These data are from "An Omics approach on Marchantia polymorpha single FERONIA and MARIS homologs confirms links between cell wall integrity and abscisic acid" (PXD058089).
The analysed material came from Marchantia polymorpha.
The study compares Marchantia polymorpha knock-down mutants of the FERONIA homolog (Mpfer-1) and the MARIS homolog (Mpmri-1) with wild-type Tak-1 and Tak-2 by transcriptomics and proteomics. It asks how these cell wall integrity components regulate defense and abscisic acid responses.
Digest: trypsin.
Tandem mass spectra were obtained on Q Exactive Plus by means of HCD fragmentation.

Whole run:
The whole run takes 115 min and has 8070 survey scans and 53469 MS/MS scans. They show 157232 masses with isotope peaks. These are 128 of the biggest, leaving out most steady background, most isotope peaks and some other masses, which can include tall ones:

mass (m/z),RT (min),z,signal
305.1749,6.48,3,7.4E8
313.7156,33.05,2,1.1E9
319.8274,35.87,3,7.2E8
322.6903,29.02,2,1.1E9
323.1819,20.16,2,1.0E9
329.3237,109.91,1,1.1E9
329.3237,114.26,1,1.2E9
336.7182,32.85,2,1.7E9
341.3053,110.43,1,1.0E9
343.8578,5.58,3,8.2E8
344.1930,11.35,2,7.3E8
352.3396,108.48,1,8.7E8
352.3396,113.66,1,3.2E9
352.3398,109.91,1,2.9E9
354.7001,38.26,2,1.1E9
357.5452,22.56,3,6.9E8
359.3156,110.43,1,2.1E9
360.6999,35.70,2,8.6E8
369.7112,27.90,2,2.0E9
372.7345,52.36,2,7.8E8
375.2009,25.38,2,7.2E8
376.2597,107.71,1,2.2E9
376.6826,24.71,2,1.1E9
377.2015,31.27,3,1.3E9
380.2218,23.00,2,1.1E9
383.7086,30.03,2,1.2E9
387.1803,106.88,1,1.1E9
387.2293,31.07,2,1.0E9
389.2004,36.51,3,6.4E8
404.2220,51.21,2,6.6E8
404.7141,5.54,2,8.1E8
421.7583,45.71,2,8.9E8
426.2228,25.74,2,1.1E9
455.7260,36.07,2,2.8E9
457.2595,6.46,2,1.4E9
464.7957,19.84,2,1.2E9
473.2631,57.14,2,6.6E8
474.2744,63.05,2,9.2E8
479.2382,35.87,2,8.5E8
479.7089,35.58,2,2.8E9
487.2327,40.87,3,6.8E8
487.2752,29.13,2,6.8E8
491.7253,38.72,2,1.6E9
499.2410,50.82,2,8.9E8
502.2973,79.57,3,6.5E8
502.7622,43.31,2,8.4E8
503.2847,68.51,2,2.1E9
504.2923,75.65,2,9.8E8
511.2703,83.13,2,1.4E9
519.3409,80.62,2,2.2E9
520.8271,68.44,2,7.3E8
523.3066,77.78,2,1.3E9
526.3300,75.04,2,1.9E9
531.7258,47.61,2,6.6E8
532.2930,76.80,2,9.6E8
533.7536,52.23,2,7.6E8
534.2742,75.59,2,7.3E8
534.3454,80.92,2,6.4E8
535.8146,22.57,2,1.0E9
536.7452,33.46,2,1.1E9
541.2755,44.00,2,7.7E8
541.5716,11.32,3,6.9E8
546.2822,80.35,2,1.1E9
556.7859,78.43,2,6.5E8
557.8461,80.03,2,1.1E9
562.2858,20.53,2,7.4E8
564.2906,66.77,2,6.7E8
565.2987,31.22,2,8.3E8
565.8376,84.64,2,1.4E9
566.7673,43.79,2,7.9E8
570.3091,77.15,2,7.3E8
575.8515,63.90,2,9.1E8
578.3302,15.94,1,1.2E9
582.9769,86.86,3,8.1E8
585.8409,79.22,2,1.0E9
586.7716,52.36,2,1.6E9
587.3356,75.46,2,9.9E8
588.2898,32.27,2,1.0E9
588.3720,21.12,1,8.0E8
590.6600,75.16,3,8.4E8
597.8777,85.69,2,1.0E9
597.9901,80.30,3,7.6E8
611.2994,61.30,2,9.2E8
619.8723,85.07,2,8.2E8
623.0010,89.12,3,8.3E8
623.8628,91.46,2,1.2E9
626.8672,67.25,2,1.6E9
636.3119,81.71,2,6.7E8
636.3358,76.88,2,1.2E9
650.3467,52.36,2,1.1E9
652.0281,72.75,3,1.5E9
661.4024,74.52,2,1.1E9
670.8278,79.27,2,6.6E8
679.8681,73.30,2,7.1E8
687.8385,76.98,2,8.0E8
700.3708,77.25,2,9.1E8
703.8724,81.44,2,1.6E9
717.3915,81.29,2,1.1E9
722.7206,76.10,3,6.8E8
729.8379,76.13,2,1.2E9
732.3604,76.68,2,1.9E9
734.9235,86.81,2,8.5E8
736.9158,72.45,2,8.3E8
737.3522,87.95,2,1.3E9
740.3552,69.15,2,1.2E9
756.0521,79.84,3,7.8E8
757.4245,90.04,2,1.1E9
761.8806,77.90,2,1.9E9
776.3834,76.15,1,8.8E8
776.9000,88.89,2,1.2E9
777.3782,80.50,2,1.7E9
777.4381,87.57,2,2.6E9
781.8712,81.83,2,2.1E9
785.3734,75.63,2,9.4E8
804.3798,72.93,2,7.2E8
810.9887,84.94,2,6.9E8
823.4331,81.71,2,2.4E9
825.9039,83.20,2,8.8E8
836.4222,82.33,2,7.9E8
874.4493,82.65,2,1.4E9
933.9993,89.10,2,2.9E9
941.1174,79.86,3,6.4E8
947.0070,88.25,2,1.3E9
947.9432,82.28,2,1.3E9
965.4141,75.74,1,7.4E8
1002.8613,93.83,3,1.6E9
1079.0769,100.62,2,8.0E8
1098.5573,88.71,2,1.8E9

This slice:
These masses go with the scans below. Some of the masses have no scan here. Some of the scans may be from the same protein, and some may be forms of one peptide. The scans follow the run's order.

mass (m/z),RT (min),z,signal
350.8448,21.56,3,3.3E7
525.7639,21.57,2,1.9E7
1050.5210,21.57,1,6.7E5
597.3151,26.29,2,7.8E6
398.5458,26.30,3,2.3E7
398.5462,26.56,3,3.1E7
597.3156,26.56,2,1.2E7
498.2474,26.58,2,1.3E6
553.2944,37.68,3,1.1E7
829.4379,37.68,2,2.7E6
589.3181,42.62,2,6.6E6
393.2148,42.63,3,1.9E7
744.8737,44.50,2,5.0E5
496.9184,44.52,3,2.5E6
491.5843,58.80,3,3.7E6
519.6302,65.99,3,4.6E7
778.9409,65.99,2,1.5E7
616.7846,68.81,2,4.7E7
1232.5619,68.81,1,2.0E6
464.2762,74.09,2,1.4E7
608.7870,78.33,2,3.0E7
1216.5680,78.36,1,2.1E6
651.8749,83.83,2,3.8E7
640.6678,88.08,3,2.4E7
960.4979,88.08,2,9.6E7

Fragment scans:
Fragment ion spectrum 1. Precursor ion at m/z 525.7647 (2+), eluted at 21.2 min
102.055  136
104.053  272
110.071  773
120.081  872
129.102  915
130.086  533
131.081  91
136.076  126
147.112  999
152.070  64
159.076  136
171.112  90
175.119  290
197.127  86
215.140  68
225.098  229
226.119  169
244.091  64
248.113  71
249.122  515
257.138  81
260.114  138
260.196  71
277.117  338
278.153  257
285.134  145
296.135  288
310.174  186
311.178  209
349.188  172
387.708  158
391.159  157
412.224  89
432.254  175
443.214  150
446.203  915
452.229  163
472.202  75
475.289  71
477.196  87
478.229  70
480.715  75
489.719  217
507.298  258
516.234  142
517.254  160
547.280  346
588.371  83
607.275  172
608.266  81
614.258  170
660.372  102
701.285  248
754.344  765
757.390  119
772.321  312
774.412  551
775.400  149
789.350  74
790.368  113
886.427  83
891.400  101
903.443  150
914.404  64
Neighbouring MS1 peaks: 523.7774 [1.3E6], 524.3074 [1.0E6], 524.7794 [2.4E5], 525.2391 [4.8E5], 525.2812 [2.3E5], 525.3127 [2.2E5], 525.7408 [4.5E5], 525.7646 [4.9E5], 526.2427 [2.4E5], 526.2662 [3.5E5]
Putative peptide: FENIDKER
Confidence: 99%
Source protein: Large ribosomal subunit protein uL5c (AXG93_3256s1100, A0A176VLP2)
Peaks accounted for:
102.055  136 "imm. E"
104.053  272 "n/a"
110.071  773 "n/a"
120.081  872 "imm. F"
129.102  915 "n/a"
130.086  533 "n/a"
131.081  91 "n/a"
136.076  126 "n/a"
147.112  999 "n/a"
152.070  64 "n/a"
159.076  136 "n/a"
171.112  90 "n/a"
175.119  290 "y1"
197.127  86 "n/a"
215.140  68 "n/a"
225.098  229 "n/a"
226.119  169 "n/a"
244.091  64 "n/a"
248.113  71 "n/a"
249.122  515 "a2"
257.138  81 "n/a"
260.114  138 "n/a"
260.196  71 "n/a"
277.117  338 "b2"
278.153  257 "n/a"
285.134  145 "n/a"
296.135  288 "n/a"
310.174  186 "n/a"
311.178  209 "n/a"
349.188  172 "n/a"
387.708  158 "y6²⁺"
391.159  157 "b3"
412.224  89 "n/a"
432.254  175 "y3"
443.214  150 "n/a"
446.203  915 "n/a"
452.229  163 "y7²⁺"
472.202  75 "internal-ENID"
475.289  71 "n/a"
477.196  87 "n/a"
478.229  70 "n/a"
480.715  75 "n/a"
489.719  217 "n/a"
507.298  258 "n/a"
516.234  142 "n/a"
517.254  160 "prec-NH3²⁺"
547.280  346 "y4"
588.371  83 "n/a"
607.275  172 "n/a"
608.266  81 "n/a"
614.258  170 "n/a"
660.372  102 "y5"
701.285  248 "n/a"
754.344  765 "n/a"
757.390  119 "y6-NH3"
772.321  312 "n/a"
774.412  551 "y6"
775.400  149 "n/a"
789.350  74 "n/a"
790.368  113 "n/a"
886.427  83 "y7-NH3"
891.400  101 "n/a"
903.443  150 "y7"
914.404  64 "n/a"

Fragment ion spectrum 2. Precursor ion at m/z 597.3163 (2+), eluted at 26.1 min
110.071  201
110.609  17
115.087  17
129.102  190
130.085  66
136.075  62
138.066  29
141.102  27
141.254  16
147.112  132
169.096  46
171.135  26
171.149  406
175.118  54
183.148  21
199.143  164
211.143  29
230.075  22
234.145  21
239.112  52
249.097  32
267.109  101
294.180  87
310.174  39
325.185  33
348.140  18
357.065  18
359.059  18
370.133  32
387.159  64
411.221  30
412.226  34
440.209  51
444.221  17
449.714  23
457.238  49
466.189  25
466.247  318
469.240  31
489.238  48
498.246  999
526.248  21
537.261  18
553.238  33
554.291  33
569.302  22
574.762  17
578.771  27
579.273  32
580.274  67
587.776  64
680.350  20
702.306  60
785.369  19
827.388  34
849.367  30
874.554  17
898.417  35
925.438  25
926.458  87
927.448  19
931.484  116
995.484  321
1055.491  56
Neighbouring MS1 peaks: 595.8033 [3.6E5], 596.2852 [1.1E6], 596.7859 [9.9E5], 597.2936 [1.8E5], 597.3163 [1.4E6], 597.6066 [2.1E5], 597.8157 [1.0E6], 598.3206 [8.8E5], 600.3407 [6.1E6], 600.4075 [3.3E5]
Putative peptide: VVPAM[+15.9949]KEEFK
Confidence: 99%
Source protein: Large ribosomal subunit protein uL5c (AXG93_3256s1100, A0A176VLP2)
Peaks accounted for:
110.071  201 "n/a"
110.609  17 "n/a"
115.087  17 "n/a"
129.102  190 "y1-H2O"
130.085  66 "y1-NH3"
136.075  62 "n/a"
138.066  29 "n/a"
141.102  27 "internal-PA-CO"
141.254  16 "n/a"
147.112  132 "y1"
169.096  46 "internal-PA"
171.135  26 "n/a"
171.149  406 "a2"
175.118  54 "n/a"
183.148  21 "n/a"
199.143  164 "b2"
211.143  29 "n/a"
230.075  22 "n/a"
234.145  21 "n/a"
239.112  52 "n/a"
249.097  32 "n/a"
267.109  101 "n/a"
294.180  87 "y2"
310.174  39 "n/a"
325.185  33 "n/a"
348.140  18 "n/a"
357.065  18 "n/a"
359.059  18 "n/a"
370.133  32 "n/a"
387.159  64 "n/a"
411.221  30 "n/a"
412.226  34 "n/a"
440.209  51 "n/a"
444.221  17 "n/a"
449.714  23 "y7²⁺"
457.238  49 "n/a"
466.189  25 "n/a"
466.247  318 "y8-CH4SO²⁺"
469.240  31 "n/a"
489.238  48 "y8-H2O²⁺"
498.246  999 "y8²⁺"
526.248  21 "n/a"
537.261  18 "n/a"
553.238  33 "n/a"
554.291  33 "n/a"
569.302  22 "n/a"
574.762  17 "n/a"
578.771  27 "n/a"
579.273  32 "n/a"
580.274  67 "n/a"
587.776  64 "n/a"
680.350  20 "y5"
702.306  60 "internal-PAM[+15.9949]KEE"
785.369  19 "n/a"
827.388  34 "y6"
849.367  30 "n/a"
874.554  17 "n/a"
898.417  35 "y7"
925.438  25 "n/a"
926.458  87 "n/a"
927.448  19 "n/a"
931.484  116 "y8-CH4SO"
995.484  321 "y8"
1055.491  56 "n/a"

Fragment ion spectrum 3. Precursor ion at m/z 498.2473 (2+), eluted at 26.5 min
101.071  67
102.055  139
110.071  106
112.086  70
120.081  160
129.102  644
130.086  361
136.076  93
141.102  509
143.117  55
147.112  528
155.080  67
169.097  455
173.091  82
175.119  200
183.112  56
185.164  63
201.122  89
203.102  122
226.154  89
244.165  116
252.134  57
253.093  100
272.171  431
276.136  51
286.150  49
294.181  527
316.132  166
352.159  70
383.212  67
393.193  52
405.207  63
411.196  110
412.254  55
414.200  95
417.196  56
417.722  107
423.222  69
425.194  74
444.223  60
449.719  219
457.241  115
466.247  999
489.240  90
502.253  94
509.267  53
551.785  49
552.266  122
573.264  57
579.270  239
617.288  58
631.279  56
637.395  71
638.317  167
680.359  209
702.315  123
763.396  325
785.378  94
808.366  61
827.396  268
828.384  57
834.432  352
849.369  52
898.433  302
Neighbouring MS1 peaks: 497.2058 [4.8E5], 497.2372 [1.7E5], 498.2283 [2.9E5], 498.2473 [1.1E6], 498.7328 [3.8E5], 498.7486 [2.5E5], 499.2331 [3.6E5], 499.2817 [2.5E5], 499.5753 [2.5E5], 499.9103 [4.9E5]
Relative to scan 2, this peptide measures about 198.14 Da lighter. The peaks in common include scan 2's y1, y2, y5, y6, y7 and y7²⁺.
Putative peptide: PAM[+15.9949]KEEFK
Confidence: 99%
Source protein: Large ribosomal subunit protein uL5c (AXG93_3256s1100, A0A176VLP2)
Peaks accounted for:
101.071  67 "n/a"
102.055  139 "imm. E"
110.071  106 "n/a"
112.086  70 "n/a"
120.081  160 "imm. F"
129.102  644 "y1-H2O"
130.086  361 "y1-NH3"
136.076  93 "n/a"
141.102  509 "a2"
143.117  55 "n/a"
147.112  528 "y1"
155.080  67 "n/a"
169.097  455 "b2"
173.091  82 "n/a"
175.119  200 "n/a"
183.112  56 "n/a"
185.164  63 "n/a"
201.122  89 "n/a"
203.102  122 "n/a"
226.154  89 "n/a"
244.165  116 "n/a"
252.134  57 "b3-CH4SO"
253.093  100 "n/a"
272.171  431 "n/a"
276.136  51 "internal-M[+15.9949]K"
286.150  49 "n/a"
294.181  527 "y2"
316.132  166 "b3"
352.159  70 "n/a"
383.212  67 "n/a"
393.193  52 "n/a"
405.207  63 "y3-H2O"
411.196  110 "n/a"
412.254  55 "n/a"
414.200  95 "y6²⁺"
417.196  56 "n/a"
417.722  107 "y7-CH4SO²⁺"
423.222  69 "y3"
425.194  74 "b7²⁺"
444.223  60 "b4"
449.719  219 "y7²⁺"
457.241  115 "n/a"
466.247  999 "prec-CH4SO²⁺"
489.240  90 "prec-H2O²⁺"
502.253  94 "n/a"
509.267  53 "b5-CH4SO"
551.785  49 "n/a"
552.266  122 "y4"
573.264  57 "b5"
579.270  239 "n/a"
617.288  58 "n/a"
631.279  56 "n/a"
637.395  71 "n/a"
638.317  167 "b6-CH4SO"
680.359  209 "y5"
702.315  123 "b6"
763.396  325 "y6-CH4SO"
785.378  94 "b7-CH4SO"
808.366  61 "n/a"
827.396  268 "y6"
828.384  57 "n/a"
834.432  352 "y7-CH4SO"
849.369  52 "b7"
898.433  302 "y7"

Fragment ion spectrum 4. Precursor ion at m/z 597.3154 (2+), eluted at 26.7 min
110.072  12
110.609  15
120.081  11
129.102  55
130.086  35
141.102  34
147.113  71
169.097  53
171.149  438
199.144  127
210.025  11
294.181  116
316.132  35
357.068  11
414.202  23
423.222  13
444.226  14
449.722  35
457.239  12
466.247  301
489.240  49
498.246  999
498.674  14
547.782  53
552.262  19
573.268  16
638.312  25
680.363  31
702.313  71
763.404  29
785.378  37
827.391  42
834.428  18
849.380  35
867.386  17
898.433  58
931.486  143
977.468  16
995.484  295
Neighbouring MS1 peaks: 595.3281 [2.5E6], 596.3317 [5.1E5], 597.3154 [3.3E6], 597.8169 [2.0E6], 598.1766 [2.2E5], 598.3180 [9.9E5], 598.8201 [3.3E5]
The same precursor as scan 2. Recurring here: scan 2's y1, y2, y5, y6, y7, y7²⁺, y8 and y8²⁺.
Putative peptide: VVPAM[+15.9949]KEEFK
Confidence: 99%
Source protein: Large ribosomal subunit protein uL5c (AXG93_3256s1100, A0A176VLP2)
Peaks accounted for:
110.072  12 "n/a"
110.609  15 "n/a"
120.081  11 "imm. F"
129.102  55 "y1-H2O"
130.086  35 "y1-NH3"
141.102  34 "internal-PA-CO"
147.113  71 "y1"
169.097  53 "internal-PA"
171.149  438 "a2"
199.144  127 "b2"
210.025  11 "n/a"
294.181  116 "y2"
316.132  35 "internal-PAM[+15.9949]"
357.068  11 "n/a"
414.202  23 "y6²⁺"
423.222  13 "y3"
444.226  14 "internal-PAM[+15.9949]K"
449.722  35 "y7²⁺"
457.239  12 "n/a"
466.247  301 "y8-CH4SO²⁺"
489.240  49 "y8-H2O²⁺"
498.246  999 "y8²⁺"
498.674  14 "n/a"
547.782  53 "y9²⁺"
552.262  19 "y4"
573.268  16 "internal-PAM[+15.9949]KE"
638.312  25 "n/a"
680.363  31 "y5"
702.313  71 "internal-PAM[+15.9949]KEE"
763.404  29 "n/a"
785.378  37 "n/a"
827.391  42 "y6"
834.428  18 "y7-CH4SO"
849.380  35 "n/a"
867.386  17 "n/a"
898.433  58 "y7"
931.486  143 "y8-CH4SO"
977.468  16 "y8-H2O"
995.484  295 "y8"

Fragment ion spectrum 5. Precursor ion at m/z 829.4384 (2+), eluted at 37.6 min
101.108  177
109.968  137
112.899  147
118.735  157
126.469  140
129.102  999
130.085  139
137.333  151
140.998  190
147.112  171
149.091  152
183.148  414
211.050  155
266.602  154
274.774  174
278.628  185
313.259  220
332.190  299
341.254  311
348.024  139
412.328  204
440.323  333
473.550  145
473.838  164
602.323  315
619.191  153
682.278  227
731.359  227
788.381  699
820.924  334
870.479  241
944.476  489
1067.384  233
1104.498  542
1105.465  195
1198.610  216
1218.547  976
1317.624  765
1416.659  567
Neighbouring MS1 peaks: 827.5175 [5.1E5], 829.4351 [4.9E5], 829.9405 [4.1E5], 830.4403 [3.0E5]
Putative peptide: KIVVNC[+57.0215]GVGEAAQNAK
Confidence: 99%
Source protein: Large ribosomal subunit protein uL5c (AXG93_3256s1100, A0A176VLP2)
Peaks accounted for:
101.108  177 "a1"
109.968  137 "n/a"
112.899  147 "n/a"
118.735  157 "n/a"
126.469  140 "n/a"
129.102  999 "y1-H2O"
130.085  139 "y1-NH3"
137.333  151 "n/a"
140.998  190 "n/a"
147.112  171 "y1"
149.091  152 "n/a"
183.148  414 "n/a"
211.050  155 "n/a"
266.602  154 "n/a"
274.774  174 "n/a"
278.628  185 "n/a"
313.259  220 "a3"
332.190  299 "y3"
341.254  311 "b3"
348.024  139 "n/a"
412.328  204 "a4"
440.323  333 "b4"
473.550  145 "n/a"
473.838  164 "n/a"
602.323  315 "y6"
619.191  153 "n/a"
682.278  227 "n/a"
731.359  227 "y7"
788.381  699 "y8"
820.924  334 "prec-NH3²⁺"
870.479  241 "b8"
944.476  489 "y10"
1067.384  233 "n/a"
1104.498  542 "y11"
1105.465  195 "n/a"
1198.610  216 "b12"
1218.547  976 "y12"
1317.624  765 "y13"
1416.659  567 "y14"

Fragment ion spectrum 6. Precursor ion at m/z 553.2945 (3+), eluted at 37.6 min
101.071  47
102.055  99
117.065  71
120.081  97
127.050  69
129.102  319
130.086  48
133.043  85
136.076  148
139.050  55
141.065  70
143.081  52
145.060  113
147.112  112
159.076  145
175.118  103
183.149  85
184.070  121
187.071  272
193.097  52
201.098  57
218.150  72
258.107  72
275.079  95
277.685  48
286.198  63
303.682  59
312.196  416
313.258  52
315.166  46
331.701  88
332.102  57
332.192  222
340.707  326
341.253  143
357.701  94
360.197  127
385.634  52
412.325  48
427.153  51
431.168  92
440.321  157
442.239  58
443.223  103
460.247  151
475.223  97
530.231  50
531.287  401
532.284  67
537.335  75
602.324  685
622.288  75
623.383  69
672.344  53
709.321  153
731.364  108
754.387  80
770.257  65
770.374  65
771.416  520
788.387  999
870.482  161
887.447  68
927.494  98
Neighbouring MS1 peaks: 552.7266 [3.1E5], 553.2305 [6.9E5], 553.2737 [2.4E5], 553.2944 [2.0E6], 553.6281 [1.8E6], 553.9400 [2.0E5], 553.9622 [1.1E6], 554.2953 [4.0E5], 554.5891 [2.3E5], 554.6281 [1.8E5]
The same neutral mass as scan 5, in a different charge state and at about the same time. The peaks in common include that scan's b3, b4, b8, y1, y3, y6, y7 and y8.
Putative peptide: KIVVNC[+57.0215]GVGEAAQNAK
Confidence: 99%
Source protein: Large ribosomal subunit protein uL5c (AXG93_3256s1100, A0A176VLP2)
Peaks accounted for:
101.071  47 "imm. Q"
102.055  99 "imm. E"
117.065  71 "n/a"
120.081  97 "n/a"
127.050  69 "n/a"
129.102  319 "y1-H2O"
130.086  48 "y1-NH3"
133.043  85 "imm. C(cam)"
136.076  148 "n/a"
139.050  55 "n/a"
141.065  70 "n/a"
143.081  52 "internal-AA"
145.060  113 "n/a"
147.112  112 "y1"
159.076  145 "internal-GE-CO"
175.118  103 "n/a"
183.149  85 "n/a"
184.070  121 "n/a"
187.071  272 "internal-GE"
193.097  52 "n/a"
201.098  57 "n/a"
218.150  72 "y2"
258.107  72 "internal-GEA"
275.079  95 "internal-NC[+57.0215]"
277.685  48 "b5²⁺"
286.198  63 "n/a"
303.682  59 "n/a"
312.196  416 "n/a"
313.258  52 "a3"
315.166  46 "y3-NH3"
331.701  88 "n/a"
332.102  57 "internal-NC[+57.0215]G"
332.192  222 "y3"
340.707  326 "n/a"
341.253  143 "b3"
357.701  94 "b6²⁺"
360.197  127 "n/a"
385.634  52 "n/a"
412.325  48 "a4"
427.153  51 "n/a"
431.168  92 "internal-VNC[+57.0215]G"
440.321  157 "b4"
442.239  58 "y4-H2O"
443.223  103 "y4-NH3"
460.247  151 "y4"
475.223  97 "n/a"
530.231  50 "n/a"
531.287  401 "y5"
532.284  67 "n/a"
537.335  75 "b5-NH3"
602.324  685 "y6"
622.288  75 "n/a"
623.383  69 "n/a"
672.344  53 "n/a"
709.321  153 "n/a"
731.364  108 "y7"
754.387  80 "b7-NH3"
770.257  65 "n/a"
770.374  65 "y8-H2O"
771.416  520 "b7"
788.387  999 "y8"
870.482  161 "b8"
887.447  68 "y9"
927.494  98 "b9"

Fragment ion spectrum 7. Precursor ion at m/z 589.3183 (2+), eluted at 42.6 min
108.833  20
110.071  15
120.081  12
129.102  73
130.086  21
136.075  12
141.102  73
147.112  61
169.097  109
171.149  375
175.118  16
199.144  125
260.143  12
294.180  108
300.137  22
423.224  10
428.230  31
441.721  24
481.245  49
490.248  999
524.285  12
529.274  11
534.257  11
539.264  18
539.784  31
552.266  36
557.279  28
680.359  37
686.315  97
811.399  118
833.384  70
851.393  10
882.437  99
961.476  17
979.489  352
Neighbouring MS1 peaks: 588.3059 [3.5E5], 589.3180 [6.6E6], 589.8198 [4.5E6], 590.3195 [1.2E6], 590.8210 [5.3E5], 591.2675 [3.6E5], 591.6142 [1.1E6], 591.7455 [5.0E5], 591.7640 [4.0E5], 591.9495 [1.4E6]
Compared with scan 4, this peptide measures about 15.99 Da lighter. Recurring here: that scan's b2, y1, y2, y3, y4 and y5. Shifted by that mass, divided by the ion's charge: that scan's y6 to 811.399, y7 to 882.437, y7²⁺ to 441.721, y8 to 979.489, y8²⁺ to 490.248.
Putative peptide: VVPAMKEEFK
Confidence: 99%
Source protein: Large ribosomal subunit protein uL5c (AXG93_3256s1100, A0A176VLP2)
Peaks accounted for:
108.833  20 "n/a"
110.071  15 "n/a"
120.081  12 "imm. F"
129.102  73 "y1-H2O"
130.086  21 "y1-NH3"
136.075  12 "n/a"
141.102  73 "internal-PA-CO"
147.112  61 "y1"
169.097  109 "internal-PA"
171.149  375 "a2"
175.118  16 "n/a"
199.144  125 "b2"
260.143  12 "internal-MK"
294.180  108 "y2"
300.137  22 "internal-PAM"
423.224  10 "y3"
428.230  31 "internal-PAMK"
441.721  24 "y7²⁺"
481.245  49 "y8-H2O²⁺"
490.248  999 "y8²⁺"
524.285  12 "n/a"
529.274  11 "n/a"
534.257  11 "y4-H2O"
539.264  18 "n/a"
539.784  31 "y9²⁺"
552.266  36 "y4"
557.279  28 "n/a"
680.359  37 "y5"
686.315  97 "internal-PAMKEE"
811.399  118 "y6"
833.384  70 "n/a"
851.393  10 "n/a"
882.437  99 "y7"
961.476  17 "y8-H2O"
979.489  352 "y8"

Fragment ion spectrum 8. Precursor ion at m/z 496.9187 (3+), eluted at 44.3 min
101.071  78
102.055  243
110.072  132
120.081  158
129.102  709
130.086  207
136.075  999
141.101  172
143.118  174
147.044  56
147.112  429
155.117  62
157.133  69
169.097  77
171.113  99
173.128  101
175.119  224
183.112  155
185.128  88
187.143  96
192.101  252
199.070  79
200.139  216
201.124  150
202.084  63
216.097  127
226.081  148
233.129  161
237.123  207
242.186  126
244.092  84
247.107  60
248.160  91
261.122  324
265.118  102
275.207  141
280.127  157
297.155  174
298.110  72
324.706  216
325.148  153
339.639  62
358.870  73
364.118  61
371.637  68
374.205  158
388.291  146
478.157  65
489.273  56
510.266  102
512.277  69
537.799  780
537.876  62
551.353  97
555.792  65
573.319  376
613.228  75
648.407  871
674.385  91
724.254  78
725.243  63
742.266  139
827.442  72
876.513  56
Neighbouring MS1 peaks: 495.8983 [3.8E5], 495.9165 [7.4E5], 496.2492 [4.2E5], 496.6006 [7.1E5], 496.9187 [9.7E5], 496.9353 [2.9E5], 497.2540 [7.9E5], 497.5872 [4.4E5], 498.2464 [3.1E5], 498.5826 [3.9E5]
Putative peptide: YTNSM[+15.9949]EVPYLKK
Confidence: 99%
Source protein: Large ribosomal subunit protein uL5c (AXG93_3256s1100, A0A176VLP2)
Peaks accounted for:
101.071  78 "n/a"
102.055  243 "imm. E"
110.072  132 "n/a"
120.081  158 "n/a"
129.102  709 "y1-H2O"
130.086  207 "y1-NH3"
136.075  999 "imm. Y"
141.101  172 "n/a"
143.118  174 "n/a"
147.044  56 "n/a"
147.112  429 "y1"
155.117  62 "n/a"
157.133  69 "n/a"
169.097  77 "n/a"
171.113  99 "n/a"
173.128  101 "n/a"
175.119  224 "n/a"
183.112  155 "n/a"
185.128  88 "n/a"
187.143  96 "n/a"
192.101  252 "n/a"
199.070  79 "n/a"
200.139  216 "n/a"
201.124  150 "n/a"
202.084  63 "n/a"
216.097  127 "n/a"
226.081  148 "n/a"
233.129  161 "n/a"
237.123  207 "a2"
242.186  126 "n/a"
244.092  84 "n/a"
247.107  60 "b2-H2O"
248.160  91 "n/a"
261.122  324 "n/a"
265.118  102 "b2"
275.207  141 "y2"
280.127  157 "n/a"
297.155  174 "n/a"
298.110  72 "n/a"
324.706  216 "y5²⁺"
325.148  153 "n/a"
339.639  62 "n/a"
358.870  73 "n/a"
364.118  61 "internal-SM[+15.9949]E"
371.637  68 "n/a"
374.205  158 "internal-PYL"
388.291  146 "y3"
478.157  65 "internal-NSM[+15.9949]E"
489.273  56 "n/a"
510.266  102 "n/a"
512.277  69 "y8²⁺"
537.799  780 "n/a"
537.876  62 "n/a"
551.353  97 "y4"
555.792  65 "y9²⁺"
573.319  376 "n/a"
613.228  75 "b5"
648.407  871 "y5"
674.385  91 "n/a"
724.254  78 "b6-H2O"
725.243  63 "b6-NH3"
742.266  139 "b6"
827.442  72 "n/a"
876.513  56 "y7"

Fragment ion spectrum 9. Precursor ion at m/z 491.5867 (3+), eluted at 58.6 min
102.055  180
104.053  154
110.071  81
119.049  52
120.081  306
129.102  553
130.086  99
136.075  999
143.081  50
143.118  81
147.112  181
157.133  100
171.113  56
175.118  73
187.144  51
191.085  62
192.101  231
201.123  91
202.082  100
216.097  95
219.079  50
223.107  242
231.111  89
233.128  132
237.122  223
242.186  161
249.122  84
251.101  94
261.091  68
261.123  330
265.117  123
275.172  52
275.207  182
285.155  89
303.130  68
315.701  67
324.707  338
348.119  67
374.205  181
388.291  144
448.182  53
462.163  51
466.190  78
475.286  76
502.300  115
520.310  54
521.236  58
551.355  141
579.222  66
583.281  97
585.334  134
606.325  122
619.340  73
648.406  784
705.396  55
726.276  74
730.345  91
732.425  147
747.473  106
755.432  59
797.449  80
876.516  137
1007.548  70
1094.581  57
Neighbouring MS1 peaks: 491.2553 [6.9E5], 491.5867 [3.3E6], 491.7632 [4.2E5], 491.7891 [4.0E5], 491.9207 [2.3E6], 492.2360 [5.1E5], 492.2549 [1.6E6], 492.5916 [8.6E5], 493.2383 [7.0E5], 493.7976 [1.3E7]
Against scan 8, this peptide measures about 16.00 Da lighter. Recurring here: scan 8's b2, y1, y2, y3, y4, y5, y5²⁺ and y7. Shifted by that mass: scan 8's b6 to 726.276.
Putative peptide: YTNSMEVPYLKK
Confidence: 99%
Source protein: Large ribosomal subunit protein uL5c (AXG93_3256s1100, A0A176VLP2)
Peaks accounted for:
102.055  180 "imm. E"
104.053  154 "imm. M"
110.071  81 "n/a"
119.049  52 "n/a"
120.081  306 "n/a"
129.102  553 "y1-H2O"
130.086  99 "y1-NH3"
136.075  999 "imm. Y"
143.081  50 "n/a"
143.118  81 "n/a"
147.112  181 "y1"
157.133  100 "n/a"
171.113  56 "n/a"
175.118  73 "n/a"
187.144  51 "n/a"
191.085  62 "internal-SM-CO"
192.101  231 "n/a"
201.123  91 "n/a"
202.082  100 "internal-NS"
216.097  95 "internal-TN"
219.079  50 "internal-SM"
223.107  242 "n/a"
231.111  89 "n/a"
233.128  132 "internal-PY-CO"
237.122  223 "a2"
242.186  161 "internal-LK"
249.122  84 "n/a"
251.101  94 "n/a"
261.091  68 "internal-ME"
261.123  330 "internal-PY"
265.117  123 "b2"
275.172  52 "n/a"
275.207  182 "y2"
285.155  89 "n/a"
303.130  68 "internal-TNS"
315.701  67 "n/a"
324.707  338 "y5²⁺"
348.119  67 "internal-SME"
374.205  181 "internal-PYL"
388.291  144 "y3"
448.182  53 "b4-H2O"
462.163  51 "internal-NSME"
466.190  78 "b4"
475.286  76 "n/a"
502.300  115 "internal-PYLK"
520.310  54 "n/a"
521.236  58 "n/a"
551.355  141 "y4"
579.222  66 "b5-H2O"
583.281  97 "n/a"
585.334  134 "n/a"
606.325  122 "n/a"
619.340  73 "n/a"
648.406  784 "y5"
705.396  55 "n/a"
726.276  74 "b6"
730.345  91 "n/a"
732.425  147 "n/a"
747.473  106 "y6"
755.432  59 "n/a"
797.449  80 "n/a"
876.516  137 "y7"
1007.548  70 "y8"
1094.581  57 "y9"

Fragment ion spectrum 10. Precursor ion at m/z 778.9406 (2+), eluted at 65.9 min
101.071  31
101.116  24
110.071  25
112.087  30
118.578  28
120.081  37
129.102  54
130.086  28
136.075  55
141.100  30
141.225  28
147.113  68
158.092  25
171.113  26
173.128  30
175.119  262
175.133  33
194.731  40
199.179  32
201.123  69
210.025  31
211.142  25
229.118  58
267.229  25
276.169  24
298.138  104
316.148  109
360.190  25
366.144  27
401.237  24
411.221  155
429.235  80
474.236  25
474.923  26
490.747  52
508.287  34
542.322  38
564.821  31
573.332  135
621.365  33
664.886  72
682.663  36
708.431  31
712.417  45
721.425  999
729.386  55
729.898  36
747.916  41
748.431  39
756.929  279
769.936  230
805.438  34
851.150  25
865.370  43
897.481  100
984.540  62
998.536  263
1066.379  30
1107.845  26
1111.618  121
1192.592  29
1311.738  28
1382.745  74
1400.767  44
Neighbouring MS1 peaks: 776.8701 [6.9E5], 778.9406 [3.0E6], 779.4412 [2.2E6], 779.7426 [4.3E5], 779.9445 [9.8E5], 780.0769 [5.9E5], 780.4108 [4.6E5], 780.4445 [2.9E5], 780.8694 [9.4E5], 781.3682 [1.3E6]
Putative peptide: DLSLITGQRPVTTR
Confidence: 99%
Source protein: Large ribosomal subunit protein uL5c (AXG93_3256s1100, A0A176VLP2)
Peaks accounted for:
101.071  31 "imm. Q"
101.116  24 "n/a"
110.071  25 "n/a"
112.087  30 "imm. R-NH3"
118.578  28 "n/a"
120.081  37 "n/a"
129.102  54 "n/a"
130.086  28 "n/a"
136.075  55 "n/a"
141.100  30 "n/a"
141.225  28 "n/a"
147.113  68 "n/a"
158.092  25 "y1-NH3"
171.113  26 "n/a"
173.128  30 "n/a"
175.119  262 "y1"
175.133  33 "n/a"
194.731  40 "n/a"
199.179  32 "n/a"
201.123  69 "a2"
210.025  31 "n/a"
211.142  25 "n/a"
229.118  58 "b2"
267.229  25 "n/a"
276.169  24 "y2"
298.138  104 "b3-H2O"
316.148  109 "b3"
360.190  25 "y3-NH3"
366.144  27 "n/a"
401.237  24 "a4"
411.221  155 "b4-H2O"
429.235  80 "b4"
474.236  25 "n/a"
474.923  26 "n/a"
490.747  52 "n/a"
508.287  34 "y9²⁺"
542.322  38 "b5"
564.821  31 "y10²⁺"
573.332  135 "y5"
621.365  33 "y11²⁺"
664.886  72 "y12²⁺"
682.663  36 "n/a"
708.431  31 "n/a"
712.417  45 "y6-NH3"
721.425  999 "y13²⁺"
729.386  55 "n/a"
729.898  36 "n/a"
747.916  41 "n/a"
748.431  39 "n/a"
756.929  279 "n/a"
769.936  230 "prec-H2O²⁺"
805.438  34 "n/a"
851.150  25 "n/a"
865.370  43 "n/a"
897.481  100 "y8-NH3"
984.540  62 "b9"
998.536  263 "y9-NH3"
1066.379  30 "n/a"
1107.845  26 "n/a"
1111.618  121 "y10-NH3"
1192.592  29 "n/a"
1311.738  28 "y12-NH3"
1382.745  74 "b13"
1400.767  44 "n/a"

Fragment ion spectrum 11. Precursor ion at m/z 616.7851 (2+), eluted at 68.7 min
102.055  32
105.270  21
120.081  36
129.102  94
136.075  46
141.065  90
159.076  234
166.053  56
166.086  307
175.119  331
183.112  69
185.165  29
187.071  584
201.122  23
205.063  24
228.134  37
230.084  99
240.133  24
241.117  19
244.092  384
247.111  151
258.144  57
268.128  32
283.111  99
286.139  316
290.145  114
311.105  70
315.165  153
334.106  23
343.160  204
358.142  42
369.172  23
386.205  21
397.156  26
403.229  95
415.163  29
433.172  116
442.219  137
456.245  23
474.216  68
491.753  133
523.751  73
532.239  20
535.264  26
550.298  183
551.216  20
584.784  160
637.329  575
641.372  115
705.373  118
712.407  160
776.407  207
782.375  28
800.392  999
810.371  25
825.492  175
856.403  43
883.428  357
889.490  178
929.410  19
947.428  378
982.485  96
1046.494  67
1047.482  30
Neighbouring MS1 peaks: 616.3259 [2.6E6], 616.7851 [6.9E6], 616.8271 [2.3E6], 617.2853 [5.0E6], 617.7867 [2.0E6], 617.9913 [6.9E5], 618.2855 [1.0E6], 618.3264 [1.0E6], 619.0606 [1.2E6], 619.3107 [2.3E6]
Putative peptide: GEVM[+15.9949]YSFLDR
Confidence: 99%
Source protein: Large ribosomal subunit protein uL5c (AXG93_3256s1100, A0A176VLP2)
Peaks accounted for:
102.055  32 "imm. E"
105.270  21 "n/a"
120.081  36 "imm. F"
129.102  94 "n/a"
136.075  46 "imm. Y"
141.065  90 "n/a"
159.076  234 "a2"
166.053  56 "n/a"
166.086  307 "n/a"
175.119  331 "y1"
183.112  69 "n/a"
185.165  29 "n/a"
187.071  584 "b2"
201.122  23 "n/a"
205.063  24 "n/a"
228.134  37 "n/a"
230.084  99 "n/a"
240.133  24 "n/a"
241.117  19 "n/a"
244.092  384 "n/a"
247.111  151 "internal-VM[+15.9949]"
258.144  57 "a3"
268.128  32 "b3-H2O"
283.111  99 "internal-M[+15.9949]Y-CO"
286.139  316 "b3"
290.145  114 "y2"
311.105  70 "internal-M[+15.9949]Y"
315.165  153 "n/a"
334.106  23 "n/a"
343.160  204 "n/a"
358.142  42 "n/a"
369.172  23 "n/a"
386.205  21 "y3-NH3"
397.156  26 "n/a"
403.229  95 "y3"
415.163  29 "b4-H2O"
433.172  116 "b4"
442.219  137 "y7-CH4SO²⁺"
456.245  23 "n/a"
474.216  68 "y7²⁺"
491.753  133 "y8-CH4SO²⁺"
523.751  73 "y8²⁺"
532.239  20 "b5-CH4SO"
535.264  26 "n/a"
550.298  183 "y4"
551.216  20 "n/a"
584.784  160 "prec-CH4SO²⁺"
637.329  575 "y5"
641.372  115 "n/a"
705.373  118 "n/a"
712.407  160 "n/a"
776.407  207 "n/a"
782.375  28 "y6-H2O"
800.392  999 "y6"
810.371  25 "n/a"
825.492  175 "n/a"
856.403  43 "n/a"
883.428  357 "y7-CH4SO"
889.490  178 "n/a"
929.410  19 "y7-H2O"
947.428  378 "y7"
982.485  96 "n/a"
1046.494  67 "y8"
1047.482  30 "n/a"

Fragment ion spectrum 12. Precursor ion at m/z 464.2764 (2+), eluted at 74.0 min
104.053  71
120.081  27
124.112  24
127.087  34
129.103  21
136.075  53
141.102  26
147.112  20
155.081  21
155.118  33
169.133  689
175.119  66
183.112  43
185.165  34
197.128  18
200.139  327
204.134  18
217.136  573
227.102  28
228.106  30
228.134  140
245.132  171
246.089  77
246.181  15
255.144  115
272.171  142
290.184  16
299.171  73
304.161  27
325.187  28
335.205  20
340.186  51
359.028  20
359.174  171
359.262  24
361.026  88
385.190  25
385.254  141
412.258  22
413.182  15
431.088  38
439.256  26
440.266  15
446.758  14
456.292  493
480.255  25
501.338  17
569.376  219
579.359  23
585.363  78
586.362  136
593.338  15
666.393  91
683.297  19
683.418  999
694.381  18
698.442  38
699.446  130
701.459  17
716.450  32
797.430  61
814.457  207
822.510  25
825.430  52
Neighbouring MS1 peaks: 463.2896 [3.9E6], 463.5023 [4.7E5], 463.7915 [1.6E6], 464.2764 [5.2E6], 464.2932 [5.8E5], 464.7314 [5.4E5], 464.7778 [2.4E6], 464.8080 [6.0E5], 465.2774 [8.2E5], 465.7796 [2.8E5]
Putative peptide: LMNLALPR
Confidence: 99%
Source protein: Large ribosomal subunit protein uL5c (AXG93_3256s1100, A0A176VLP2)
Peaks accounted for:
104.053  71 "imm. M"
120.081  27 "n/a"
124.112  24 "n/a"
127.087  34 "n/a"
129.103  21 "n/a"
136.075  53 "n/a"
141.102  26 "n/a"
147.112  20 "n/a"
155.081  21 "n/a"
155.118  33 "n/a"
169.133  689 "n/a"
175.119  66 "y1"
183.112  43 "n/a"
185.165  34 "n/a"
197.128  18 "n/a"
200.139  327 "internal-NL-CO"
204.134  18 "n/a"
217.136  573 "a2"
227.102  28 "n/a"
228.106  30 "n/a"
228.134  140 "internal-NL"
245.132  171 "b2"
246.089  77 "internal-MN"
246.181  15 "n/a"
255.144  115 "y2-NH3"
272.171  142 "y2"
290.184  16 "n/a"
299.171  73 "internal-NLA"
304.161  27 "n/a"
325.187  28 "n/a"
335.205  20 "n/a"
340.186  51 "n/a"
359.028  20 "n/a"
359.174  171 "b3"
359.262  24 "n/a"
361.026  88 "n/a"
385.190  25 "n/a"
385.254  141 "y3"
412.258  22 "n/a"
413.182  15 "n/a"
431.088  38 "n/a"
439.256  26 "n/a"
440.266  15 "n/a"
446.758  14 "n/a"
456.292  493 "y4"
480.255  25 "n/a"
501.338  17 "n/a"
569.376  219 "y5"
579.359  23 "n/a"
585.363  78 "n/a"
586.362  136 "n/a"
593.338  15 "n/a"
666.393  91 "y6-NH3"
683.297  19 "n/a"
683.418  999 "y6"
694.381  18 "n/a"
698.442  38 "n/a"
699.446  130 "n/a"
701.459  17 "n/a"
716.450  32 "n/a"
797.430  61 "y7-NH3"
814.457  207 "y7"
822.510  25 "n/a"
825.430  52 "n/a"

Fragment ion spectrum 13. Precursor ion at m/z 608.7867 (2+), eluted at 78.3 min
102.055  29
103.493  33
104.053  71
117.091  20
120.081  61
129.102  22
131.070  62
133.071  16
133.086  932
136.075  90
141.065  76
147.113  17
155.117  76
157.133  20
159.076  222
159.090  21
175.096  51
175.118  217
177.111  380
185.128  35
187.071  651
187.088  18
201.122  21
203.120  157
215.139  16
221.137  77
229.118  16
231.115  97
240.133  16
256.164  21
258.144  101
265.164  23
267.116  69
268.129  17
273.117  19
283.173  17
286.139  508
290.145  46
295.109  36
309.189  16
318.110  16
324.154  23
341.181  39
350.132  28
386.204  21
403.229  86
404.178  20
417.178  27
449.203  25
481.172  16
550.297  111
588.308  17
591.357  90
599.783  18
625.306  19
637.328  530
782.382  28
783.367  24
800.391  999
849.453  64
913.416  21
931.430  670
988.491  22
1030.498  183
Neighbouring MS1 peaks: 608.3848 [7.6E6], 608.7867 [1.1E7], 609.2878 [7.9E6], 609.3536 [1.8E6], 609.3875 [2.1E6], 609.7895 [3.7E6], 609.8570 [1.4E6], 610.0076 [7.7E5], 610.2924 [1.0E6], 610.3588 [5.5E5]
Compared with scan 11, this peptide measures about 16.00 Da lighter. The peaks in common include that scan's b2, b3, y1, y2, y3, y4, y5 and y6. Moved by the same mass: scan 11's b4 to 417.178, y7 to 931.430, y8 to 1030.498.
Putative peptide: GEVMYSFLDR
Confidence: 99%
Source protein: Large ribosomal subunit protein uL5c (AXG93_3256s1100, A0A176VLP2)
Peaks accounted for:
102.055  29 "imm. E"
103.493  33 "n/a"
104.053  71 "imm. M"
117.091  20 "n/a"
120.081  61 "imm. F"
129.102  22 "n/a"
131.070  62 "n/a"
133.071  16 "n/a"
133.086  932 "n/a"
136.075  90 "imm. Y"
141.065  76 "n/a"
147.113  17 "n/a"
155.117  76 "n/a"
157.133  20 "n/a"
159.076  222 "a2"
159.090  21 "n/a"
175.096  51 "n/a"
175.118  217 "y1"
177.111  380 "n/a"
185.128  35 "n/a"
187.071  651 "b2"
187.088  18 "n/a"
201.122  21 "internal-EV-CO"
203.120  157 "internal-VM-CO"
215.139  16 "n/a"
221.137  77 "n/a"
229.118  16 "internal-EV"
231.115  97 "internal-VM"
240.133  16 "n/a"
256.164  21 "n/a"
258.144  101 "a3"
265.164  23 "n/a"
267.116  69 "internal-MY-CO"
268.129  17 "b3-H2O"
273.117  19 "y2-NH3"
283.173  17 "n/a"
286.139  508 "b3"
290.145  46 "y2"
295.109  36 "internal-MY"
309.189  16 "n/a"
318.110  16 "n/a"
324.154  23 "n/a"
341.181  39 "n/a"
350.132  28 "n/a"
386.204  21 "y3-NH3"
403.229  86 "y3"
404.178  20 "n/a"
417.178  27 "b4"
449.203  25 "n/a"
481.172  16 "n/a"
550.297  111 "y4"
588.308  17 "n/a"
591.357  90 "n/a"
599.783  18 "prec-H2O²⁺"
625.306  19 "n/a"
637.328  530 "y5"
782.382  28 "y6-H2O"
783.367  24 "y6-NH3"
800.391  999 "y6"
849.453  64 "n/a"
913.416  21 "y7-H2O"
931.430  670 "y7"
988.491  22 "n/a"
1030.498  183 "y8"

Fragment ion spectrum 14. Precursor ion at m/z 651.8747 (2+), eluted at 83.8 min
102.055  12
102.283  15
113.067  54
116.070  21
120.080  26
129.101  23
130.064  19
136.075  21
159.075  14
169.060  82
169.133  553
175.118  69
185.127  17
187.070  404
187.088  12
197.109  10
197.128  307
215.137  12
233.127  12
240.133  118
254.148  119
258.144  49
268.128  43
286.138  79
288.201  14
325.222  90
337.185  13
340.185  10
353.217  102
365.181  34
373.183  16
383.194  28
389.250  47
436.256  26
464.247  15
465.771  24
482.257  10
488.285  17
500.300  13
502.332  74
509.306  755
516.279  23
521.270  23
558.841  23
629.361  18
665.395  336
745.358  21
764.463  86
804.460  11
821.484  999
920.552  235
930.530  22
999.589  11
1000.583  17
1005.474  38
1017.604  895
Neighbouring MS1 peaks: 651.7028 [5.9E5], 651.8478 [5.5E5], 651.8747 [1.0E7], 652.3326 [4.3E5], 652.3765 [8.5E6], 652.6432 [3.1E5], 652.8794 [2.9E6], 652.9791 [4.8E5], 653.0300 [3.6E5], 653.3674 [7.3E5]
Putative peptide: EGVPVGVYLTLR
Confidence: 99%
Source protein: Large ribosomal subunit protein uL5c (AXG93_3256s1100, A0A176VLP2)
Peaks accounted for:
102.055  12 "a1"
102.283  15 "n/a"
113.067  54 "n/a"
116.070  21 "n/a"
120.080  26 "n/a"
129.101  23 "n/a"
130.064  19 "n/a"
136.075  21 "imm. Y"
159.075  14 "a2"
169.060  82 "b2-H2O"
169.133  553 "internal-VP-CO"
175.118  69 "y1"
185.127  17 "n/a"
187.070  404 "b2"
187.088  12 "n/a"
197.109  10 "n/a"
197.128  307 "internal-VP"
215.137  12 "internal-LT"
233.127  12 "n/a"
240.133  118 "n/a"
254.148  119 "internal-GVP"
258.144  49 "a3"
268.128  43 "b3-H2O"
286.138  79 "b3"
288.201  14 "y2"
325.222  90 "n/a"
337.185  13 "n/a"
340.185  10 "n/a"
353.217  102 "internal-GVPV"
365.181  34 "b4-H2O"
373.183  16 "n/a"
383.194  28 "b4"
389.250  47 "y3"
436.256  26 "n/a"
464.247  15 "b5-H2O"
465.771  24 "n/a"
482.257  10 "b5"
488.285  17 "n/a"
500.300  13 "y9-H2O²⁺"
502.332  74 "y4"
509.306  755 "y9²⁺"
516.279  23 "internal-PVGVY"
521.270  23 "b6-H2O"
558.841  23 "y10²⁺"
629.361  18 "internal-PVGVYL"
665.395  336 "y5"
745.358  21 "n/a"
764.463  86 "y6"
804.460  11 "y7-NH3"
821.484  999 "y7"
920.552  235 "y8"
930.530  22 "n/a"
999.589  11 "y9-H2O"
1000.583  17 "y9-NH3"
1005.474  38 "n/a"
1017.604  895 "y9"

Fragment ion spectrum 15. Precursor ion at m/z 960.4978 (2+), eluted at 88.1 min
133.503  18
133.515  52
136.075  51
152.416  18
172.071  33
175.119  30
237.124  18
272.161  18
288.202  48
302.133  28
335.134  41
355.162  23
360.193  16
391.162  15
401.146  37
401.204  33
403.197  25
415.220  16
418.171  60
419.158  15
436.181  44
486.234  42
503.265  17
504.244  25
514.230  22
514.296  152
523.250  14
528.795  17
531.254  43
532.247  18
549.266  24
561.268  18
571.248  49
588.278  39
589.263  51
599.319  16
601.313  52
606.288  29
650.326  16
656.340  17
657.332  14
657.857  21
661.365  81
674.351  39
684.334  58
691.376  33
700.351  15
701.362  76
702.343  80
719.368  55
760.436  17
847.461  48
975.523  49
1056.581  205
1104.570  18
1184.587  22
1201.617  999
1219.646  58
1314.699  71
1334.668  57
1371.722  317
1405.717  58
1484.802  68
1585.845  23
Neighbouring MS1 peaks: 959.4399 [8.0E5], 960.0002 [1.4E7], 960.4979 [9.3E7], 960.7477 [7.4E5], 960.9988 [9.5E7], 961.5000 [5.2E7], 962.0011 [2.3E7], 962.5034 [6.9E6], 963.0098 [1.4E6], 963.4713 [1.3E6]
Putative peptide: GNYTLGLPEQSVFPEIR
Confidence: 99%
Source protein: Large ribosomal subunit protein uL5c (AXG93_3256s1100, A0A176VLP2)
Peaks accounted for:
133.503  18 "n/a"
133.515  52 "n/a"
136.075  51 "imm. Y"
152.416  18 "n/a"
172.071  33 "b2"
175.119  30 "y1"
237.124  18 "n/a"
272.161  18 "internal-TLG"
288.202  48 "y2"
302.133  28 "n/a"
335.134  41 "b3"
355.162  23 "internal-PEQ"
360.193  16 "n/a"
391.162  15 "n/a"
401.146  37 "n/a"
401.204  33 "n/a"
403.197  25 "n/a"
415.220  16 "n/a"
418.171  60 "b4-H2O"
419.158  15 "b4-NH3"
436.181  44 "b4"
486.234  42 "n/a"
503.265  17 "n/a"
504.244  25 "n/a"
514.230  22 "n/a"
514.296  152 "y4"
523.250  14 "n/a"
528.795  17 "n/a"
531.254  43 "b5-H2O"
532.247  18 "n/a"
549.266  24 "b5"
561.268  18 "n/a"
571.248  49 "n/a"
588.278  39 "b6-H2O"
589.263  51 "b6-NH3"
599.319  16 "n/a"
601.313  52 "y10²⁺"
606.288  29 "b6"
650.326  16 "n/a"
656.340  17 "n/a"
657.332  14 "n/a"
657.857  21 "y11²⁺"
661.365  81 "y5"
674.351  39 "n/a"
684.334  58 "n/a"
691.376  33 "a7"
700.351  15 "n/a"
701.362  76 "b7-H2O"
702.343  80 "b7-NH3"
719.368  55 "b7"
760.436  17 "y6"
847.461  48 "y7"
975.523  49 "y8"
1056.581  205 "n/a"
1104.570  18 "y9"
1184.587  22 "y10-NH3"
1201.617  999 "y10"
1219.646  58 "n/a"
1314.699  71 "y11"
1334.668  57 "n/a"
1371.722  317 "y12"
1405.717  58 "n/a"
1484.802  68 "y13"
1585.845  23 "y14"

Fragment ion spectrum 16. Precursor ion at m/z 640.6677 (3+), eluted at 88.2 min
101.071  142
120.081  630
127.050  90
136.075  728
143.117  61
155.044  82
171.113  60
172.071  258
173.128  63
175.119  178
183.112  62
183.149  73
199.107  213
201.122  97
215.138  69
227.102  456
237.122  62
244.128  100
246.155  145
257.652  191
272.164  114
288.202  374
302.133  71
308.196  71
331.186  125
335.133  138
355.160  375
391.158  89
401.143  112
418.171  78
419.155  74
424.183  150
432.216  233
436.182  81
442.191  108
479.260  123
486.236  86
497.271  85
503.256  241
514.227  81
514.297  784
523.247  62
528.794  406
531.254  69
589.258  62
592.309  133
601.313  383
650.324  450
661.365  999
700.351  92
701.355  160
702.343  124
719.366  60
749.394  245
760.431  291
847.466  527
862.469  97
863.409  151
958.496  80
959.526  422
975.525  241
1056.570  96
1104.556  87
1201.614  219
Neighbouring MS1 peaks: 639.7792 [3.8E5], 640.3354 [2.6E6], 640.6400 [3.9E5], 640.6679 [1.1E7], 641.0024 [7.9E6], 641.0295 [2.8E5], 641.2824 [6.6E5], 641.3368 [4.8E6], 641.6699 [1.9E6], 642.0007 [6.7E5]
The same neutral mass as scan 15, at another charge and at about the same time. The peaks in common include that scan's y4, y5, y6, y7, y8, y9, y10 and y10²⁺.
Putative peptide: GNYTLGLPEQSVFPEIR
Confidence: 99%
Source protein: Large ribosomal subunit protein uL5c (AXG93_3256s1100, A0A176VLP2)
Peaks accounted for:
101.071  142 "imm. Q"
120.081  630 "imm. F"
127.050  90 "n/a"
136.075  728 "imm. Y"
143.117  61 "internal-LG-CO"
155.044  82 "b2-NH3"
171.113  60 "internal-LG"
172.071  258 "b2"
173.128  63 "n/a"
175.119  178 "y1"
183.112  62 "n/a"
183.149  73 "n/a"
199.107  213 "internal-PE-CO"
201.122  97 "n/a"
215.138  69 "internal-TL"
227.102  456 "internal-PE"
237.122  62 "n/a"
244.128  100 "n/a"
246.155  145 "n/a"
257.652  191 "y4²⁺"
272.164  114 "n/a"
288.202  374 "y2"
302.133  71 "n/a"
308.196  71 "n/a"
331.186  125 "y5²⁺"
335.133  138 "b3"
355.160  375 "internal-PEQ"
391.158  89 "n/a"
401.143  112 "n/a"
418.171  78 "b4-H2O"
419.155  74 "b4-NH3"
424.183  150 "n/a"
432.216  233 "n/a"
436.182  81 "b4"
442.191  108 "internal-PEQS"
479.260  123 "y8-H2O²⁺"
486.236  86 "n/a"
497.271  85 "y4-NH3"
503.256  241 "n/a"
514.227  81 "n/a"
514.297  784 "y4"
523.247  62 "n/a"
528.794  406 "n/a"
531.254  69 "b5-H2O"
589.258  62 "b6-NH3"
592.309  133 "y10-H2O²⁺"
601.313  383 "y10²⁺"
650.324  450 "n/a"
661.365  999 "y5"
700.351  92 "n/a"
701.355  160 "b7-H2O"
702.343  124 "b7-NH3"
719.366  60 "b7"
749.394  245 "n/a"
760.431  291 "y6"
847.466  527 "y7"
862.469  97 "n/a"
863.409  151 "n/a"
958.496  80 "y8-NH3"
959.526  422 "n/a"
975.525  241 "y8"
1056.570  96 "n/a"
1104.556  87 "y9"
1201.614  219 "y10"
Probable co-eluting peptide: VTEALADYPPLVFAGEAR [z=3] - b2 (201.122), y2 (246.155), y4 (432.216), y5 (503.256), y6 (650.324), b7 (700.351), y7 (749.394), b8 (863.409), y9 (959.526)

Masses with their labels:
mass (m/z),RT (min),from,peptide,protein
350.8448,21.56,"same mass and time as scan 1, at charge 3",FENIDKER,Large ribosomal subunit protein uL5c (A0A176VLP2)
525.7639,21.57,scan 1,FENIDKER,Large ribosomal subunit protein uL5c (A0A176VLP2)
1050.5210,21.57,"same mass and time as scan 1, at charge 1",FENIDKER,Large ribosomal subunit protein uL5c (A0A176VLP2)
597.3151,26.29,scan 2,VVPAM[+15.9949]KEEFK,Large ribosomal subunit protein uL5c (A0A176VLP2)
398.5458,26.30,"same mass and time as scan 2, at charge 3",VVPAM[+15.9949]KEEFK,Large ribosomal subunit protein uL5c (A0A176VLP2)
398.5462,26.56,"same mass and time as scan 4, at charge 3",VVPAM[+15.9949]KEEFK,Large ribosomal subunit protein uL5c (A0A176VLP2)
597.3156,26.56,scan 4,VVPAM[+15.9949]KEEFK,Large ribosomal subunit protein uL5c (A0A176VLP2)
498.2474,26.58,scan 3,PAM[+15.9949]KEEFK,Large ribosomal subunit protein uL5c (A0A176VLP2)
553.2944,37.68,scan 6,KIVVNC[+57.0215]GVGEAAQNAK,Large ribosomal subunit protein uL5c (A0A176VLP2)
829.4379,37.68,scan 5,KIVVNC[+57.0215]GVGEAAQNAK,Large ribosomal subunit protein uL5c (A0A176VLP2)
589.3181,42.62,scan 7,VVPAMKEEFK,Large ribosomal subunit protein uL5c (A0A176VLP2)
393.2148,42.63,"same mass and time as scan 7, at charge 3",VVPAMKEEFK,Large ribosomal subunit protein uL5c (A0A176VLP2)
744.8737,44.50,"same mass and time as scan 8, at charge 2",YTNSM[+15.9949]EVPYLKK,Large ribosomal subunit protein uL5c (A0A176VLP2)
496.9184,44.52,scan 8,YTNSM[+15.9949]EVPYLKK,Large ribosomal subunit protein uL5c (A0A176VLP2)
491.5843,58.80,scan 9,YTNSMEVPYLKK,Large ribosomal subunit protein uL5c (A0A176VLP2)
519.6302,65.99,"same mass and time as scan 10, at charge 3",DLSLITGQRPVTTR,Large ribosomal subunit protein uL5c (A0A176VLP2)
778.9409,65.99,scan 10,DLSLITGQRPVTTR,Large ribosomal subunit protein uL5c (A0A176VLP2)
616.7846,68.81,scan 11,GEVM[+15.9949]YSFLDR,Large ribosomal subunit protein uL5c (A0A176VLP2)
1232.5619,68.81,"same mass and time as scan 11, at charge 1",GEVM[+15.9949]YSFLDR,Large ribosomal subunit protein uL5c (A0A176VLP2)
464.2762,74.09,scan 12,LMNLALPR,Large ribosomal subunit protein uL5c (A0A176VLP2)
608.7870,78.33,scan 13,GEVMYSFLDR,Large ribosomal subunit protein uL5c (A0A176VLP2)
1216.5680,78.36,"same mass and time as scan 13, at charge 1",GEVMYSFLDR,Large ribosomal subunit protein uL5c (A0A176VLP2)
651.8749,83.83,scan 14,EGVPVGVYLTLR,Large ribosomal subunit protein uL5c (A0A176VLP2)
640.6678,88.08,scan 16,GNYTLGLPEQSVFPEIR,Large ribosomal subunit protein uL5c (A0A176VLP2)
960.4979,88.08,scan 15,GNYTLGLPEQSVFPEIR,Large ribosomal subunit protein uL5c (A0A176VLP2)

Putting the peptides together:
- Scans 1, 2, 3, 4, 5, 6, 7, 8, 9, 10, 11, 12, 13, 14, 15 and 16: 10 peptides of Large ribosomal subunit protein uL5c (AXG93_3256s1100, A0A176VLP2). These scans cover residues 96-132, 140-153, 165-194 and 210-234 of its 287 residues.